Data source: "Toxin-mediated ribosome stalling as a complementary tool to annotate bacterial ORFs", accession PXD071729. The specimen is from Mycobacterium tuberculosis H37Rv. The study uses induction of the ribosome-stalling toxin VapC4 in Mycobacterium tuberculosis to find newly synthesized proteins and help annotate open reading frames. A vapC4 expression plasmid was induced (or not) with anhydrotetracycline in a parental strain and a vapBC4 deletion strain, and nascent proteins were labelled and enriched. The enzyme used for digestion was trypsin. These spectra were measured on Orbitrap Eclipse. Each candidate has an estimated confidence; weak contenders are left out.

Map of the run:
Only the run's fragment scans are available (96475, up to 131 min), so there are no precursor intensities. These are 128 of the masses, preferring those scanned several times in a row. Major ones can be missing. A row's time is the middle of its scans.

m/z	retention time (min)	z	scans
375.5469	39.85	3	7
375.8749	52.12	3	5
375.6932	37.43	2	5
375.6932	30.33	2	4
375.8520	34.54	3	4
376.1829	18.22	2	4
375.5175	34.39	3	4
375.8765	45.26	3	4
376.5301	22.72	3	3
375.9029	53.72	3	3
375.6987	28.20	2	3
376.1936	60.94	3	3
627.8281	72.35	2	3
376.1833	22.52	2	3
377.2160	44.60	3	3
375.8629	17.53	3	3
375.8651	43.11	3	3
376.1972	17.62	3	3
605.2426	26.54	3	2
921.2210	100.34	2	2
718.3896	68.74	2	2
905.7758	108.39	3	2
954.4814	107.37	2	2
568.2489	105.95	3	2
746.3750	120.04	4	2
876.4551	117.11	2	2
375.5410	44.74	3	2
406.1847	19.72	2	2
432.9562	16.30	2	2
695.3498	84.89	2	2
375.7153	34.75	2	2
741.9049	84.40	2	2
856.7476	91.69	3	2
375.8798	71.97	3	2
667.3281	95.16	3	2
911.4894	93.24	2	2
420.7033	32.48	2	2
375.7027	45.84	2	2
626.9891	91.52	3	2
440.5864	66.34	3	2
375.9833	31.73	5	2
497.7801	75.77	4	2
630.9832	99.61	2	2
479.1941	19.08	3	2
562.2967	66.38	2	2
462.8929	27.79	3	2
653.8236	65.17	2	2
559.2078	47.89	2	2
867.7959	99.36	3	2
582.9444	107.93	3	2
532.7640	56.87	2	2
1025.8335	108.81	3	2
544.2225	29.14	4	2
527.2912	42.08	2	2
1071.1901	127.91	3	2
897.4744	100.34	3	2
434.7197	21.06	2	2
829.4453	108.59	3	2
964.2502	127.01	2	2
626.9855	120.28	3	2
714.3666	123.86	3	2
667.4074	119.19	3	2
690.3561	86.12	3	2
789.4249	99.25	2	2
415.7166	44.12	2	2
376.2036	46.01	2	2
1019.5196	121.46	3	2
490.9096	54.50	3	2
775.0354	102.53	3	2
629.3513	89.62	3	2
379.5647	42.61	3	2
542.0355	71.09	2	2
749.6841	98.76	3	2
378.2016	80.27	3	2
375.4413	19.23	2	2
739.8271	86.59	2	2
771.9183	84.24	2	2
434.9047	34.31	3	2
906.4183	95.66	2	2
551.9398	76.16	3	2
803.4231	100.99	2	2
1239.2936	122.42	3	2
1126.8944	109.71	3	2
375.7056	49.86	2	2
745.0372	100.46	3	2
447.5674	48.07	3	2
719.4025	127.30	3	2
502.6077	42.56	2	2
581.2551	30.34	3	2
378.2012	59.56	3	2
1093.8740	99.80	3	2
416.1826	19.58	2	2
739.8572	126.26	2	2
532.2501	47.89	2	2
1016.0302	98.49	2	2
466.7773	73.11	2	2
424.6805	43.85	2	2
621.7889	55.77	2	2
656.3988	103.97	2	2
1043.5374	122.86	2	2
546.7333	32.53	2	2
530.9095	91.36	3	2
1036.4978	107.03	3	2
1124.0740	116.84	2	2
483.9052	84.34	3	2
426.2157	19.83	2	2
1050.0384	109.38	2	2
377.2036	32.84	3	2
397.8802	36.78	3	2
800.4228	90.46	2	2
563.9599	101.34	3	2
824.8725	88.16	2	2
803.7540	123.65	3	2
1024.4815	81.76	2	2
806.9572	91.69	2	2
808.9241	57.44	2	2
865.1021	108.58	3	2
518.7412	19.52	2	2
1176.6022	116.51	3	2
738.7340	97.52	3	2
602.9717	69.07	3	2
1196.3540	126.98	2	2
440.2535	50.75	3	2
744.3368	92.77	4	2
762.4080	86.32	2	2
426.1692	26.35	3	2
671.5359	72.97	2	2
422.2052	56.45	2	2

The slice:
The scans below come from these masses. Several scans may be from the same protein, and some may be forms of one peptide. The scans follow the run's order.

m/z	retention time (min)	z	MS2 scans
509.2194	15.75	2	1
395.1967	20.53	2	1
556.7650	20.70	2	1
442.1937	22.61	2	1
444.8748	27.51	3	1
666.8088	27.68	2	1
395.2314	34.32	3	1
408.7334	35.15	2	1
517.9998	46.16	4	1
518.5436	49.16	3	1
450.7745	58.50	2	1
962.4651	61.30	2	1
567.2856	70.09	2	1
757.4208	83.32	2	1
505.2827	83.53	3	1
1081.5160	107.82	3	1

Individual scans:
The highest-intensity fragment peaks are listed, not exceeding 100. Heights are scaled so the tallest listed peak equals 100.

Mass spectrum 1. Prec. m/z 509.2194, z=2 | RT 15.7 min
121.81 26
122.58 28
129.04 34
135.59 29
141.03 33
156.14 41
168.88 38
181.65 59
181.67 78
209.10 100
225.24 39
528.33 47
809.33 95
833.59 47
Peptide call: AHMEEDTGK (uncertain, 60%)
Protein: Aspartyl/glutamyl-tRNA(Asn/Gln) amidotransferase subunit B (gatB, P9WN61), if the peptide is right
Fragment assignments: 209.10 -> b2 | 809.33 -> y7

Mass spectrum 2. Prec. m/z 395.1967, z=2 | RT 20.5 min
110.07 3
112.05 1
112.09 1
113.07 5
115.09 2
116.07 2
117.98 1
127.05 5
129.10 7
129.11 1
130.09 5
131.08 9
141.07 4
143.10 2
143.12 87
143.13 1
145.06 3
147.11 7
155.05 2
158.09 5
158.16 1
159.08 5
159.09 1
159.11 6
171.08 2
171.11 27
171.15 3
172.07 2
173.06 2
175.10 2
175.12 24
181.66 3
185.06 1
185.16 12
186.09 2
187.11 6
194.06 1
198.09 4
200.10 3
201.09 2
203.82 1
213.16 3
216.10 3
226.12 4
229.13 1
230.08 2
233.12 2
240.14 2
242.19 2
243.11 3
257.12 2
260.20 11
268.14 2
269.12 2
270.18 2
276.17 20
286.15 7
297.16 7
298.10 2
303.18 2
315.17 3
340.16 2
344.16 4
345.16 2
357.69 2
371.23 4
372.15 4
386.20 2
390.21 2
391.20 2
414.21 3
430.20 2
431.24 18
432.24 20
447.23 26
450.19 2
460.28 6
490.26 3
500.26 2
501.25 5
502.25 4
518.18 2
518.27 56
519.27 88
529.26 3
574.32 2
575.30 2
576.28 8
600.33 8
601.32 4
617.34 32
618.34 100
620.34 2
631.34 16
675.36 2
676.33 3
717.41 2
Peptide call: GDGLGSQR (probable, 90%)
Protein: Deoxyguanosinetriphosphate triphosphohydrolase-like protein (dgt, P9WNY7)
Fragment assignments: 617.34 -> y6 | 447.23 -> y4 | 175.12 -> y1 | 286.15 -> y2-NH3 | 158.09 -> y1-NH3 | 145.06 -> a2 | 303.18 -> y2 | 230.08 -> b3 | 390.21 -> y3 | 430.20 -> y4-NH3 | 386.20 -> prec-H2O^2 | 173.06 -> b2 | 155.05 -> b2-H2O | 112.09 -> R-NH3 immonium

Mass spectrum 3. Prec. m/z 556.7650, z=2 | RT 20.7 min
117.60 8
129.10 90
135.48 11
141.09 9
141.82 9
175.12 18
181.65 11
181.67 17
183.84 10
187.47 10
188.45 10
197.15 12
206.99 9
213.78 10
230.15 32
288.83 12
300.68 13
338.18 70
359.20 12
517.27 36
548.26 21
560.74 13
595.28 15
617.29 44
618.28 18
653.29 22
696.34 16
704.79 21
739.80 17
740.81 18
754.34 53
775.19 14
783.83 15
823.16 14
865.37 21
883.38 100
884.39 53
Peptide call: TKETAEDYR (secure, 99%)
Protein: Aspartyl/glutamyl-tRNA(Asn/Gln) amidotransferase subunit B (gatB, P9WN61)
Fragment assignments: 883.38 -> y7 | 338.18 -> y2 | 754.34 -> y6 | 230.15 -> b2 | 653.29 -> y5 | 865.37 -> y7-H2O | 175.12 -> y1 | 359.20 -> b3

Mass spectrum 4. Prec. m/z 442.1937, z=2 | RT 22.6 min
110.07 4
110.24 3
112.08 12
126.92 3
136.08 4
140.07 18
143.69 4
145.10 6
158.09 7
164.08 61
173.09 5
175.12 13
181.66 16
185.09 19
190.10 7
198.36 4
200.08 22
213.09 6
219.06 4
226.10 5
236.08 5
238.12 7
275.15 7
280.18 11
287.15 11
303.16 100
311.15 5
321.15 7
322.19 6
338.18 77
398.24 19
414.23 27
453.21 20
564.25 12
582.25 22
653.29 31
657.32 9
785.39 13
Relative to scan 3, the neutral mass is about 229.14 Da lighter. The peaks in common include that scan's y1, y2 and y5.
Peptide call: ETAEDYR (secure, 99%)
Protein: Aspartyl/glutamyl-tRNA(Asn/Gln) amidotransferase subunit B (gatB, P9WN61)
Fragment assignments: 338.18 -> y2 | 653.29 -> y5 | 582.25 -> y4 | 453.21 -> y3 | 175.12 -> y1 | 564.25 -> y4-H2O | 321.15 -> y2-NH3 | 158.09 -> y1-NH3 | 213.09 -> b2-H2O | 136.08 -> Y immonium

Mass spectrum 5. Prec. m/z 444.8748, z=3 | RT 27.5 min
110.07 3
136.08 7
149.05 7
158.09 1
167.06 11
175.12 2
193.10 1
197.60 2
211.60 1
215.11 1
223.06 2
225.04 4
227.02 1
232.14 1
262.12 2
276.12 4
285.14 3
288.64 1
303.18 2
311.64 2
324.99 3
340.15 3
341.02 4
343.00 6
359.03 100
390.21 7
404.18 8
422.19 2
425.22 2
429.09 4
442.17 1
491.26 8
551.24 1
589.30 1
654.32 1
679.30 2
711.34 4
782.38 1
Peptide call: HFHEAGYTSAGR (secure, 99%)
Protein: Aspartyl/glutamyl-tRNA(Asn/Gln) amidotransferase subunit B (gatB, P9WN61)
Fragment assignments: 491.26 -> y5 | 404.18 -> b3-H2O | 390.21 -> y4 | 136.08 -> Y immonium | 276.12 -> b4^2 | 711.34 -> y7 | 340.15 -> b6^2 | 285.14 -> b2 | 110.07 -> H immonium | 303.18 -> y3 | 311.64 -> b5^2 | 422.19 -> b3 | 175.12 -> y1 | 679.30 -> b6 | 551.24 -> b4 | 782.38 -> y8 | 158.09 -> y1-NH3 | 654.32 -> y6 | 215.11 -> y2-NH3 | 211.60 -> b3^2 | 232.14 -> y2

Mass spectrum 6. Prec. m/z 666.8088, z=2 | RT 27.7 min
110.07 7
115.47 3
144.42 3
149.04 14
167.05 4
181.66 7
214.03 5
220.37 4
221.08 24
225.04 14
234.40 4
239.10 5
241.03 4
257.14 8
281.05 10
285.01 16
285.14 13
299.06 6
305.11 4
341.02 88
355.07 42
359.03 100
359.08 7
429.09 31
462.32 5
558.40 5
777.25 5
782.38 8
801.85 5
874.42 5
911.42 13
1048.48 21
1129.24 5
Peptide call: HFHEAGYTSAGR (probable, 90%)
Protein: Aspartyl/glutamyl-tRNA(Asn/Gln) amidotransferase subunit B (gatB, P9WN61)
Fragment assignments: 1048.48 -> y10 | 285.14 -> b2 | 911.42 -> y9 | 257.14 -> a2 | 782.38 -> y8 | 110.07 -> H immonium

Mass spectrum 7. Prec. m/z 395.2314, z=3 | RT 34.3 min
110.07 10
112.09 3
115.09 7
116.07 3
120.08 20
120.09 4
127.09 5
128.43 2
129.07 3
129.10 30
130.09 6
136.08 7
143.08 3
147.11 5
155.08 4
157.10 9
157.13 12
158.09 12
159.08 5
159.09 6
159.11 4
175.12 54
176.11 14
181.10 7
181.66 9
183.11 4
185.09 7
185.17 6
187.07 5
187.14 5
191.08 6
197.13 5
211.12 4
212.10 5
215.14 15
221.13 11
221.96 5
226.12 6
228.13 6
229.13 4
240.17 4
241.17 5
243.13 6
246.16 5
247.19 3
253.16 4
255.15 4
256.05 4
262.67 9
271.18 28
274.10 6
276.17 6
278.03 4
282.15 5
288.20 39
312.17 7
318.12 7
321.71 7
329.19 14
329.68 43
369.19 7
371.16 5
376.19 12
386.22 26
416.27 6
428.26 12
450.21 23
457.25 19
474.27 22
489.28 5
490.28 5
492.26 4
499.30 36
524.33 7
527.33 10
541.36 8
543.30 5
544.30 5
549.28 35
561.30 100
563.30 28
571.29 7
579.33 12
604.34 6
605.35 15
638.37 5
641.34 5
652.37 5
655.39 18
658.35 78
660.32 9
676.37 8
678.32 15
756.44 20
Peptide call: LADKTQVVGPR (secure, 99%)
Protein: Deoxyguanosinetriphosphate triphosphohydrolase-like protein (dgt, P9WNY7)
Fragment assignments: 175.12 -> y1 | 756.44 -> b7 | 655.39 -> y6 | 329.19 -> y3 | 158.09 -> y1-NH3 | 428.26 -> y4 | 157.13 -> a2 | 527.33 -> y5 | 312.17 -> y3-NH3 | 638.37 -> y6-NH3 | 255.15 -> y2-NH3 | 112.09 -> R-NH3 immonium

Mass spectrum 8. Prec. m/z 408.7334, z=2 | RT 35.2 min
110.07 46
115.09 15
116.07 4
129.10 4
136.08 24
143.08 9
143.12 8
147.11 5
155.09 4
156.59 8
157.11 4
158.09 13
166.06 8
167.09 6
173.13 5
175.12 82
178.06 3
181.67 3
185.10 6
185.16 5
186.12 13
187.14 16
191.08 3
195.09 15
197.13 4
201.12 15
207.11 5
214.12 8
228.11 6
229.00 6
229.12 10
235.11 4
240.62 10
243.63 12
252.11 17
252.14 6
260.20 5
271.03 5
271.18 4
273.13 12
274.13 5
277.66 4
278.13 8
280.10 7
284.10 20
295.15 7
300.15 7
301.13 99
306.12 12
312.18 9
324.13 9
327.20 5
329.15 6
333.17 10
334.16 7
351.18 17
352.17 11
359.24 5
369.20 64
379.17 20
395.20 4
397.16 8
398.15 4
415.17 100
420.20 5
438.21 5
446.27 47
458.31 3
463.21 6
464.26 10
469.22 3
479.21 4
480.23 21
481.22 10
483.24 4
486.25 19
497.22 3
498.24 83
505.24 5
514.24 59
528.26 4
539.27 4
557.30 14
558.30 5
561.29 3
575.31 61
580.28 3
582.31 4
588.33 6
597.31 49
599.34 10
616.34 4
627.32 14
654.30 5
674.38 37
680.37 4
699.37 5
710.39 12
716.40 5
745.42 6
Peptide call: AAVESAIR (secure, 99%)
Protein: Aspartyl/glutamyl-tRNA(Asn/Gln) amidotransferase subunit B (gatB, P9WN61)
Fragment assignments: 175.12 -> y1 | 575.31 -> y5 | 446.27 -> y4 | 674.38 -> y6 | 115.09 -> a2 | 557.30 -> y5-H2O | 158.09 -> y1-NH3 | 143.08 -> b2 | 745.42 -> y7 | 359.24 -> y3 | 271.18 -> y2-NH3 | 157.11 -> y1-H2O
Another precursor seems to contribute: YHNVLVEGHR, 3+, precursor 408.55. Ions: 301.13 -> b2 | 312.18 -> y2 | 369.20 -> y3 | 415.17 -> b3 | 498.24 -> y4 | 514.24 -> b4 | 597.31 -> y5 | 627.32 -> b5 | 710.39 -> y6

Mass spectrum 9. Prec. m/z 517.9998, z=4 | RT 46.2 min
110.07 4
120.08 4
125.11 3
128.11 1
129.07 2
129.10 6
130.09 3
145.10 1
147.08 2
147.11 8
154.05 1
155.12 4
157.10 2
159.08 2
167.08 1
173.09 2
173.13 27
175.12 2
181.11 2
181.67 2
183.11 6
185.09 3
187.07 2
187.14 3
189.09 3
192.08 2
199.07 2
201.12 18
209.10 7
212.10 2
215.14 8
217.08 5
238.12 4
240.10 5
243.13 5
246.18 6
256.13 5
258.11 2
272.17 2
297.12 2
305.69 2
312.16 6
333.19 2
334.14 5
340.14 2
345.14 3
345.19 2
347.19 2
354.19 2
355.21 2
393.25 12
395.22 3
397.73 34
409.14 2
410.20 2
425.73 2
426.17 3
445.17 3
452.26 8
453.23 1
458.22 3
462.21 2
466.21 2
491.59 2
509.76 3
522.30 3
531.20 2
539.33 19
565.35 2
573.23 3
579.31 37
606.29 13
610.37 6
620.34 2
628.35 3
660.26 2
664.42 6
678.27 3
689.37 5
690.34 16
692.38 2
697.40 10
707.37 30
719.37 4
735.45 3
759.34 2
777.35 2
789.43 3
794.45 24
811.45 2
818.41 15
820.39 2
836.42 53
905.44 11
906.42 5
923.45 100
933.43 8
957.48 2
Peptide call: AHMEEDTGKLTHIGSETGR (favoured, 75%)
Protein: Aspartyl/glutamyl-tRNA(Asn/Gln) amidotransferase subunit B (gatB, P9WN61), if the peptide is right
Fragment assignments: 606.29 -> y6 | 209.10 -> b2 | 719.37 -> y7 | 110.07 -> H immonium | 628.35 -> y12^2 | 175.12 -> y1 | 957.48 -> y9 | 333.19 -> y3 | 340.14 -> b3 | 181.11 -> a2
Another precursor seems to contribute: LSEQGEFVK, 2+, precursor 518.77. Ions: 147.11 -> y1 | 201.12 -> b2 | 246.18 -> y2 | 393.25 -> y3 | 522.30 -> y4 | 579.31 -> y5 | 707.37 -> y6 | 836.42 -> y7 | 923.45 -> y8

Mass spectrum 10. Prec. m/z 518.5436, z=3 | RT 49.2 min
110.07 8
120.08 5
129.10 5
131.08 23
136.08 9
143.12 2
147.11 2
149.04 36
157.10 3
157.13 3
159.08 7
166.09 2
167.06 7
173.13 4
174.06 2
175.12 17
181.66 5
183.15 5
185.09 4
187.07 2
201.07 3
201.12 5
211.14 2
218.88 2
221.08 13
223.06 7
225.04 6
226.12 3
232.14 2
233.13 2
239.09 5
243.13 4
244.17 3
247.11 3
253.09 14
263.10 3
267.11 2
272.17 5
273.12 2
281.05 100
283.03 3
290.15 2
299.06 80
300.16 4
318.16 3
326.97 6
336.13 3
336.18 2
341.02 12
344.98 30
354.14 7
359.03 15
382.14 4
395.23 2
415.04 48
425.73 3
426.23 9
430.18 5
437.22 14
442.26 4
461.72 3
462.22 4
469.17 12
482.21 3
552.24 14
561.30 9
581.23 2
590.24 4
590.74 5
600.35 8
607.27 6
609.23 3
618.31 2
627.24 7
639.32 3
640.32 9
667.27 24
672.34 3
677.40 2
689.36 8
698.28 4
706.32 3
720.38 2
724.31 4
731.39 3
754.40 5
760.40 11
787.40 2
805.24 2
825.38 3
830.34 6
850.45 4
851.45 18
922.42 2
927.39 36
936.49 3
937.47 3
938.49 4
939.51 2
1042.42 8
Peptide call: SASEHDPYDDFDR (secure, 99%)
Protein: Deoxyguanosinetriphosphate triphosphohydrolase-like protein (dgt, P9WNY7)
Fragment assignments: 927.39 -> y7 | 667.27 -> y5 | 131.08 -> a2 | 175.12 -> y1 | 552.24 -> y4 | 437.22 -> y3 | 469.17 -> internal SEHD | 136.08 -> Y immonium | 110.07 -> H immonium | 1042.42 -> y8 | 354.14 -> internal SEH | 627.24 -> b6 | 159.08 -> b2 | 830.34 -> y6 | 120.08 -> F immonium | 590.74 -> y9^2 iso1 | 590.24 -> y9^2 | 382.14 -> internal EHD | 698.28 -> y11^2 | 336.13 -> internal SEH-H2O | 609.23 -> b6-H2O | 273.12 -> y2-NH3 | 290.15 -> y2

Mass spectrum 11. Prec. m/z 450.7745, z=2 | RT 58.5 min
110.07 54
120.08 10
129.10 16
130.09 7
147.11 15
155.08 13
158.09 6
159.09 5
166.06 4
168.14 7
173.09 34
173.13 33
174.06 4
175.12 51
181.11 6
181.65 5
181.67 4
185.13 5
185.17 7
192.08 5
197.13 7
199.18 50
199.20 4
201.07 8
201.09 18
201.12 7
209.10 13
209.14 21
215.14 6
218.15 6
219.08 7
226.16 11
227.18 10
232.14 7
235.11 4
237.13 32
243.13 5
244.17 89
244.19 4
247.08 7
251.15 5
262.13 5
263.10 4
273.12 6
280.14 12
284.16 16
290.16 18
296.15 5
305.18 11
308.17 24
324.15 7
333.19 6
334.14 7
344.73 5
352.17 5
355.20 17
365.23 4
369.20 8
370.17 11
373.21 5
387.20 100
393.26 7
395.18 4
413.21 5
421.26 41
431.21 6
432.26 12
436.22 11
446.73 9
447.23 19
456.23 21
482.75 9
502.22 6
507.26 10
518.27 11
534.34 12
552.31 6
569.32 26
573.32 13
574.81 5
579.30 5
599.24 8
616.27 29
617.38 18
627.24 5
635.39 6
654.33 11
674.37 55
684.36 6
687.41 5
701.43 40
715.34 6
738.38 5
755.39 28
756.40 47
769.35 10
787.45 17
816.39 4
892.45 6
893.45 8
Peptide call: ILTSLEPK (secure, 99%)
Protein: Deoxyguanosinetriphosphate triphosphohydrolase-like protein (dgt, P9WNY7)
Fragment assignments: 244.17 -> y2 | 674.37 -> y6 | 199.18 -> a2 | 355.20 -> y3-H2O | 787.45 -> y7 | 129.10 -> y1-H2O | 147.11 -> y1 | 573.32 -> y5 | 226.16 -> y2-H2O | 227.18 -> b2 | 130.09 -> y1-NH3 | 373.21 -> y3
Another precursor seems to contribute: AELAAHWLSHGR, 3+, precursor 449.90. Ions: 175.12 -> y1 | 201.09 -> b2 | 232.14 -> y2 | 456.23 -> y4 | 569.32 -> y5 | 755.39 -> y6 | 892.45 -> y7

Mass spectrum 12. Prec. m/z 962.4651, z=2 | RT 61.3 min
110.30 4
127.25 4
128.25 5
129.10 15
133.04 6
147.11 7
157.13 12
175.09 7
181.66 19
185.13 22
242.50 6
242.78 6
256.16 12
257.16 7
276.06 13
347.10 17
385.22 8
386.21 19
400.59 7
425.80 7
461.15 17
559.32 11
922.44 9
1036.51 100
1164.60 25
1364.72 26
Peptide call: C(cam)DANVSLKPAGTTEFGTR (probable, 90%)
Protein: Aspartyl/glutamyl-tRNA(Asn/Gln) amidotransferase subunit B (gatB, P9WN61)
Fragment assignments: 1036.51 -> y10 | 1364.72 -> y13 | 1164.60 -> y11 | 347.10 -> b3 | 461.15 -> b4 | 276.06 -> b2 | 133.04 -> a1

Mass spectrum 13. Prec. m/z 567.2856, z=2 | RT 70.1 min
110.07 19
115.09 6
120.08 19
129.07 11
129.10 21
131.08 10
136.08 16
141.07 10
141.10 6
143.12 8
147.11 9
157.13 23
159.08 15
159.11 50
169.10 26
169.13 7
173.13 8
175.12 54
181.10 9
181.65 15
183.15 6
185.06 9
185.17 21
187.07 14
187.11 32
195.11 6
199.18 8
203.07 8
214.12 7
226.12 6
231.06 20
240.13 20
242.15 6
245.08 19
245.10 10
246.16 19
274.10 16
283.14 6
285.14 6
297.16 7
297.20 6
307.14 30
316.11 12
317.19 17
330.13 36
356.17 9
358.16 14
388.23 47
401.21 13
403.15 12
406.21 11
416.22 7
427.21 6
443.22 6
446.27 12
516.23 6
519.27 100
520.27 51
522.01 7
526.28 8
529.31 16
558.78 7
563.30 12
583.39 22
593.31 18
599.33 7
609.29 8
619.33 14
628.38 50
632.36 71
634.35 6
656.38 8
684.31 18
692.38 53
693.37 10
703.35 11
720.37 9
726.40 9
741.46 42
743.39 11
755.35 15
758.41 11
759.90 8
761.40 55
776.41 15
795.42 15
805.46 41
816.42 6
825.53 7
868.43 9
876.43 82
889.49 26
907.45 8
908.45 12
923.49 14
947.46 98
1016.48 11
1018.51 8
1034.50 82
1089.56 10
Peptide call: VSADELMAAAR (secure, 99%)
Protein: Deoxyguanosinetriphosphate triphosphohydrolase-like protein (dgt, P9WNY7)
Fragment assignments: 519.27 -> y5 | 947.46 -> y9 | 1034.50 -> y10 | 876.43 -> y8 | 632.36 -> y6 | 761.40 -> y7 | 175.12 -> y1 | 159.11 -> a2 | 388.23 -> y4 | 187.11 -> b2 | 169.10 -> b2-H2O | 240.13 -> b3-H2O | 246.16 -> y2 | 245.08 -> internal DE | 317.19 -> y3 | 274.10 -> internal SAD | 159.08 -> internal SA | 187.07 -> internal AD | 358.16 -> internal DEL | 316.11 -> internal ADE | 403.15 -> internal SADE | 743.39 -> y7-H2O | 1016.48 -> y10-H2O | 131.08 -> internal SA-CO | 141.07 -> internal SA-H2O | 214.12 -> internal AAA
Another precursor seems to contribute: GAEAFHAALNTVNVC(cam)K, 3+, precursor 567.95. Ions: 129.07 -> b2 | 147.11 -> y1 | 307.14 -> y2 | 406.21 -> y3 | 619.33 -> y5 | 684.31 -> b7 | 720.37 -> y6 | 755.35 -> b8 | 868.43 -> b9

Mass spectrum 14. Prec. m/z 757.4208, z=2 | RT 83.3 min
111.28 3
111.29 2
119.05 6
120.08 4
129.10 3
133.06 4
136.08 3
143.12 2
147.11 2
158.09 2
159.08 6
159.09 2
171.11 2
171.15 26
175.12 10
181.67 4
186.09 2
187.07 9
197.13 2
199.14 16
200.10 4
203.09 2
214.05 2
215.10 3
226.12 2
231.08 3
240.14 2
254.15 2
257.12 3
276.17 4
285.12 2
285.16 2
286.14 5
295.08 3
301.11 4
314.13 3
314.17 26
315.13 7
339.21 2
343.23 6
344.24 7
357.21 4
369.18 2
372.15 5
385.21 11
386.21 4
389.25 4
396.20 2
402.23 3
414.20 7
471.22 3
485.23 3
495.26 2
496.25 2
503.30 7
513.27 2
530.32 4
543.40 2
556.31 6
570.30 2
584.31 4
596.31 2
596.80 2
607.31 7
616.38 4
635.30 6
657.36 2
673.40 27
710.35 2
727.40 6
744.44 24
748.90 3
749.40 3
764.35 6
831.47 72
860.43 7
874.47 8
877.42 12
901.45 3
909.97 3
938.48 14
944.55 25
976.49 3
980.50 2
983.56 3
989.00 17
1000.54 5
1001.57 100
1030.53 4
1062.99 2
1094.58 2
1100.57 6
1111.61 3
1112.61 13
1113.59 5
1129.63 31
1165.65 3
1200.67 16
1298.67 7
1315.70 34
Peptide call: VVDAQGLSAGLNLTR (secure, 99%)
Protein: Deoxyguanosinetriphosphate triphosphohydrolase-like protein (dgt, P9WNY7)
Fragment assignments: 1001.57 -> y10 | 831.47 -> y8 | 1315.70 -> y13 | 1129.63 -> y11 | 673.40 -> y6 | 171.15 -> a2 | 314.17 -> b3 | 944.55 -> y9 | 744.44 -> y7 | 1200.67 -> y12 | 199.14 -> b2 | 1112.61 -> y11-NH3 | 385.21 -> b4 | 175.12 -> y1 | 1298.67 -> y13-NH3 | 315.13 -> internal DAQ | 503.30 -> y4 | 556.31 -> y11-H2O^2 | 159.08 -> internal SA | 727.40 -> y7-NH3 | 286.14 -> internal VDA | 372.15 -> internal DAQG | 386.21 -> internal QGLS | 357.21 -> a4 | 616.38 -> y5 | 276.17 -> y2 | 200.10 -> internal AQ | 389.25 -> y3 | 215.10 -> internal VD | 749.40 -> prec-NH3^2 iso1 | 257.12 -> internal AQG | 983.56 -> y10-H2O | 748.90 -> prec-NH3^2 | 143.12 -> internal GL-CO | 513.27 -> b5 | 171.11 -> internal GL | 570.30 -> b6 | 495.26 -> b5-H2O | 285.16 -> internal GLN | 158.09 -> y1-NH3 | 186.09 -> internal QG
Another precursor seems to contribute: GENIPEPGIPESFK, 2+, precursor 757.38. Ions: 147.11 -> y1 | 187.07 -> b2 | 301.11 -> b3 | 414.20 -> b4 | 607.31 -> y5 | 874.47 -> y8 | 1100.57 -> y10

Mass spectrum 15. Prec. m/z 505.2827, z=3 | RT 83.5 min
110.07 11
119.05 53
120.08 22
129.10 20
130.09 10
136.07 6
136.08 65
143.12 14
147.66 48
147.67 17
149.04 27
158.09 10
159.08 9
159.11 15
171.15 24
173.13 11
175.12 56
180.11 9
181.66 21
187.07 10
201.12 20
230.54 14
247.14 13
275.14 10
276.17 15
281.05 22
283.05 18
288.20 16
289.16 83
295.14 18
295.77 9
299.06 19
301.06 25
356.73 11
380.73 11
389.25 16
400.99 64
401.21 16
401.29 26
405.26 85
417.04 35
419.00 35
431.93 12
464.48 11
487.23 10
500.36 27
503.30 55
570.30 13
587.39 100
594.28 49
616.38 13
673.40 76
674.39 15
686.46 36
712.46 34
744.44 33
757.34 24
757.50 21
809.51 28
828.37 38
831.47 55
Same neutral mass as scan 14, at another charge and at about the same time. Recurring here: scan 14's y1, y2, y3, y4, y5, y6, y7 and y8.
Peptide call: VVDAQGLSAGLNLTR (secure, 99%)
Protein: Deoxyguanosinetriphosphate triphosphohydrolase-like protein (dgt, P9WNY7)
Fragment assignments: 673.40 -> y6 | 175.12 -> y1 | 503.30 -> y4 | 831.47 -> y8 | 744.44 -> y7 | 171.15 -> a2 | 389.25 -> y3 | 276.17 -> y2 | 616.38 -> y5 | 570.30 -> b6 | 158.09 -> y1-NH3

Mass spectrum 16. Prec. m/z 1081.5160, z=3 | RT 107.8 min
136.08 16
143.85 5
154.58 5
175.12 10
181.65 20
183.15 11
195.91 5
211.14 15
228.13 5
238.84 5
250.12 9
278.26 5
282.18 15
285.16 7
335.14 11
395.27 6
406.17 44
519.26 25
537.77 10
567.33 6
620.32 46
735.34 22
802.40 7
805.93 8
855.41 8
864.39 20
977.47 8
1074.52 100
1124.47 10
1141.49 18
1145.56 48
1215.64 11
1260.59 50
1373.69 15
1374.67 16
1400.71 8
Peptide call: NYQISQYDEPIAINGYLDAPLEDGTTWR (probable, 90%)
Protein: Aspartyl/glutamyl-tRNA(Asn/Gln) amidotransferase subunit B (gatB, P9WN61)
Fragment assignments: 1074.52 -> y9 | 1260.59 -> y11 | 1145.56 -> y10 | 620.32 -> y5 | 406.17 -> b3 | 519.26 -> b4 | 735.34 -> y6 | 864.39 -> y7 | 1141.49 -> b9 | 136.08 -> Y immonium | 211.14 -> internal PI | 282.18 -> internal PIA | 183.15 -> internal PI-CO | 335.14 -> internal NGY | 1124.47 -> b9-NH3 | 175.12 -> y1 | 537.77 -> y9^2 | 250.12 -> a2 | 977.47 -> y8 | 285.16 -> internal ING | 395.27 -> internal PIAI | 228.13 -> internal IN

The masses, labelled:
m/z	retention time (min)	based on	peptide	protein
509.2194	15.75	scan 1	AHMEEDTGK (uncertain)	gatB, if the peptide is right
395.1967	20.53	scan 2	GDGLGSQR	dgt
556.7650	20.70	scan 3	TKETAEDYR	gatB
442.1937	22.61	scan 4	ETAEDYR	gatB
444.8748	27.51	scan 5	HFHEAGYTSAGR	gatB
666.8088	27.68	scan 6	HFHEAGYTSAGR	gatB
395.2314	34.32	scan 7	LADKTQVVGPR	dgt
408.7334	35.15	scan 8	AAVESAIR	gatB
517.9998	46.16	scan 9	AHMEEDTGKLTHIGSETGR (uncertain)	gatB, if the peptide is right
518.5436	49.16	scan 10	SASEHDPYDDFDR	dgt
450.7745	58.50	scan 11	ILTSLEPK	dgt
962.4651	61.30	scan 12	C(cam)DANVSLKPAGTTEFGTR	gatB
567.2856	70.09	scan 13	VSADELMAAAR	dgt
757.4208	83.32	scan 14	VVDAQGLSAGLNLTR	dgt
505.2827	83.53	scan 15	VVDAQGLSAGLNLTR	dgt
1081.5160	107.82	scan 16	NYQISQYDEPIAINGYLDAPLEDGTTWR	gatB

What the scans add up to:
- Scans 2, 7, 10, 11, 13, 14 and 15: 6 peptides of Deoxyguanosinetriphosphate triphosphohydrolase-like protein (dgt, P9WNY7). These scans cover residues 2-14, 54-64, 138-160, 174-181 and 260-270 of its 431 residues.
- Scans 3, 4, 5, 6, 8, 12 and 16: 6 peptides of Aspartyl/glutamyl-tRNA(Asn/Gln) amidotransferase subunit B (gatB, P9WN61). These scans cover residues 76-83, 111-138, 227-244 and 283-303 of its 509 residues. Scans 1 and 9 may belong here too.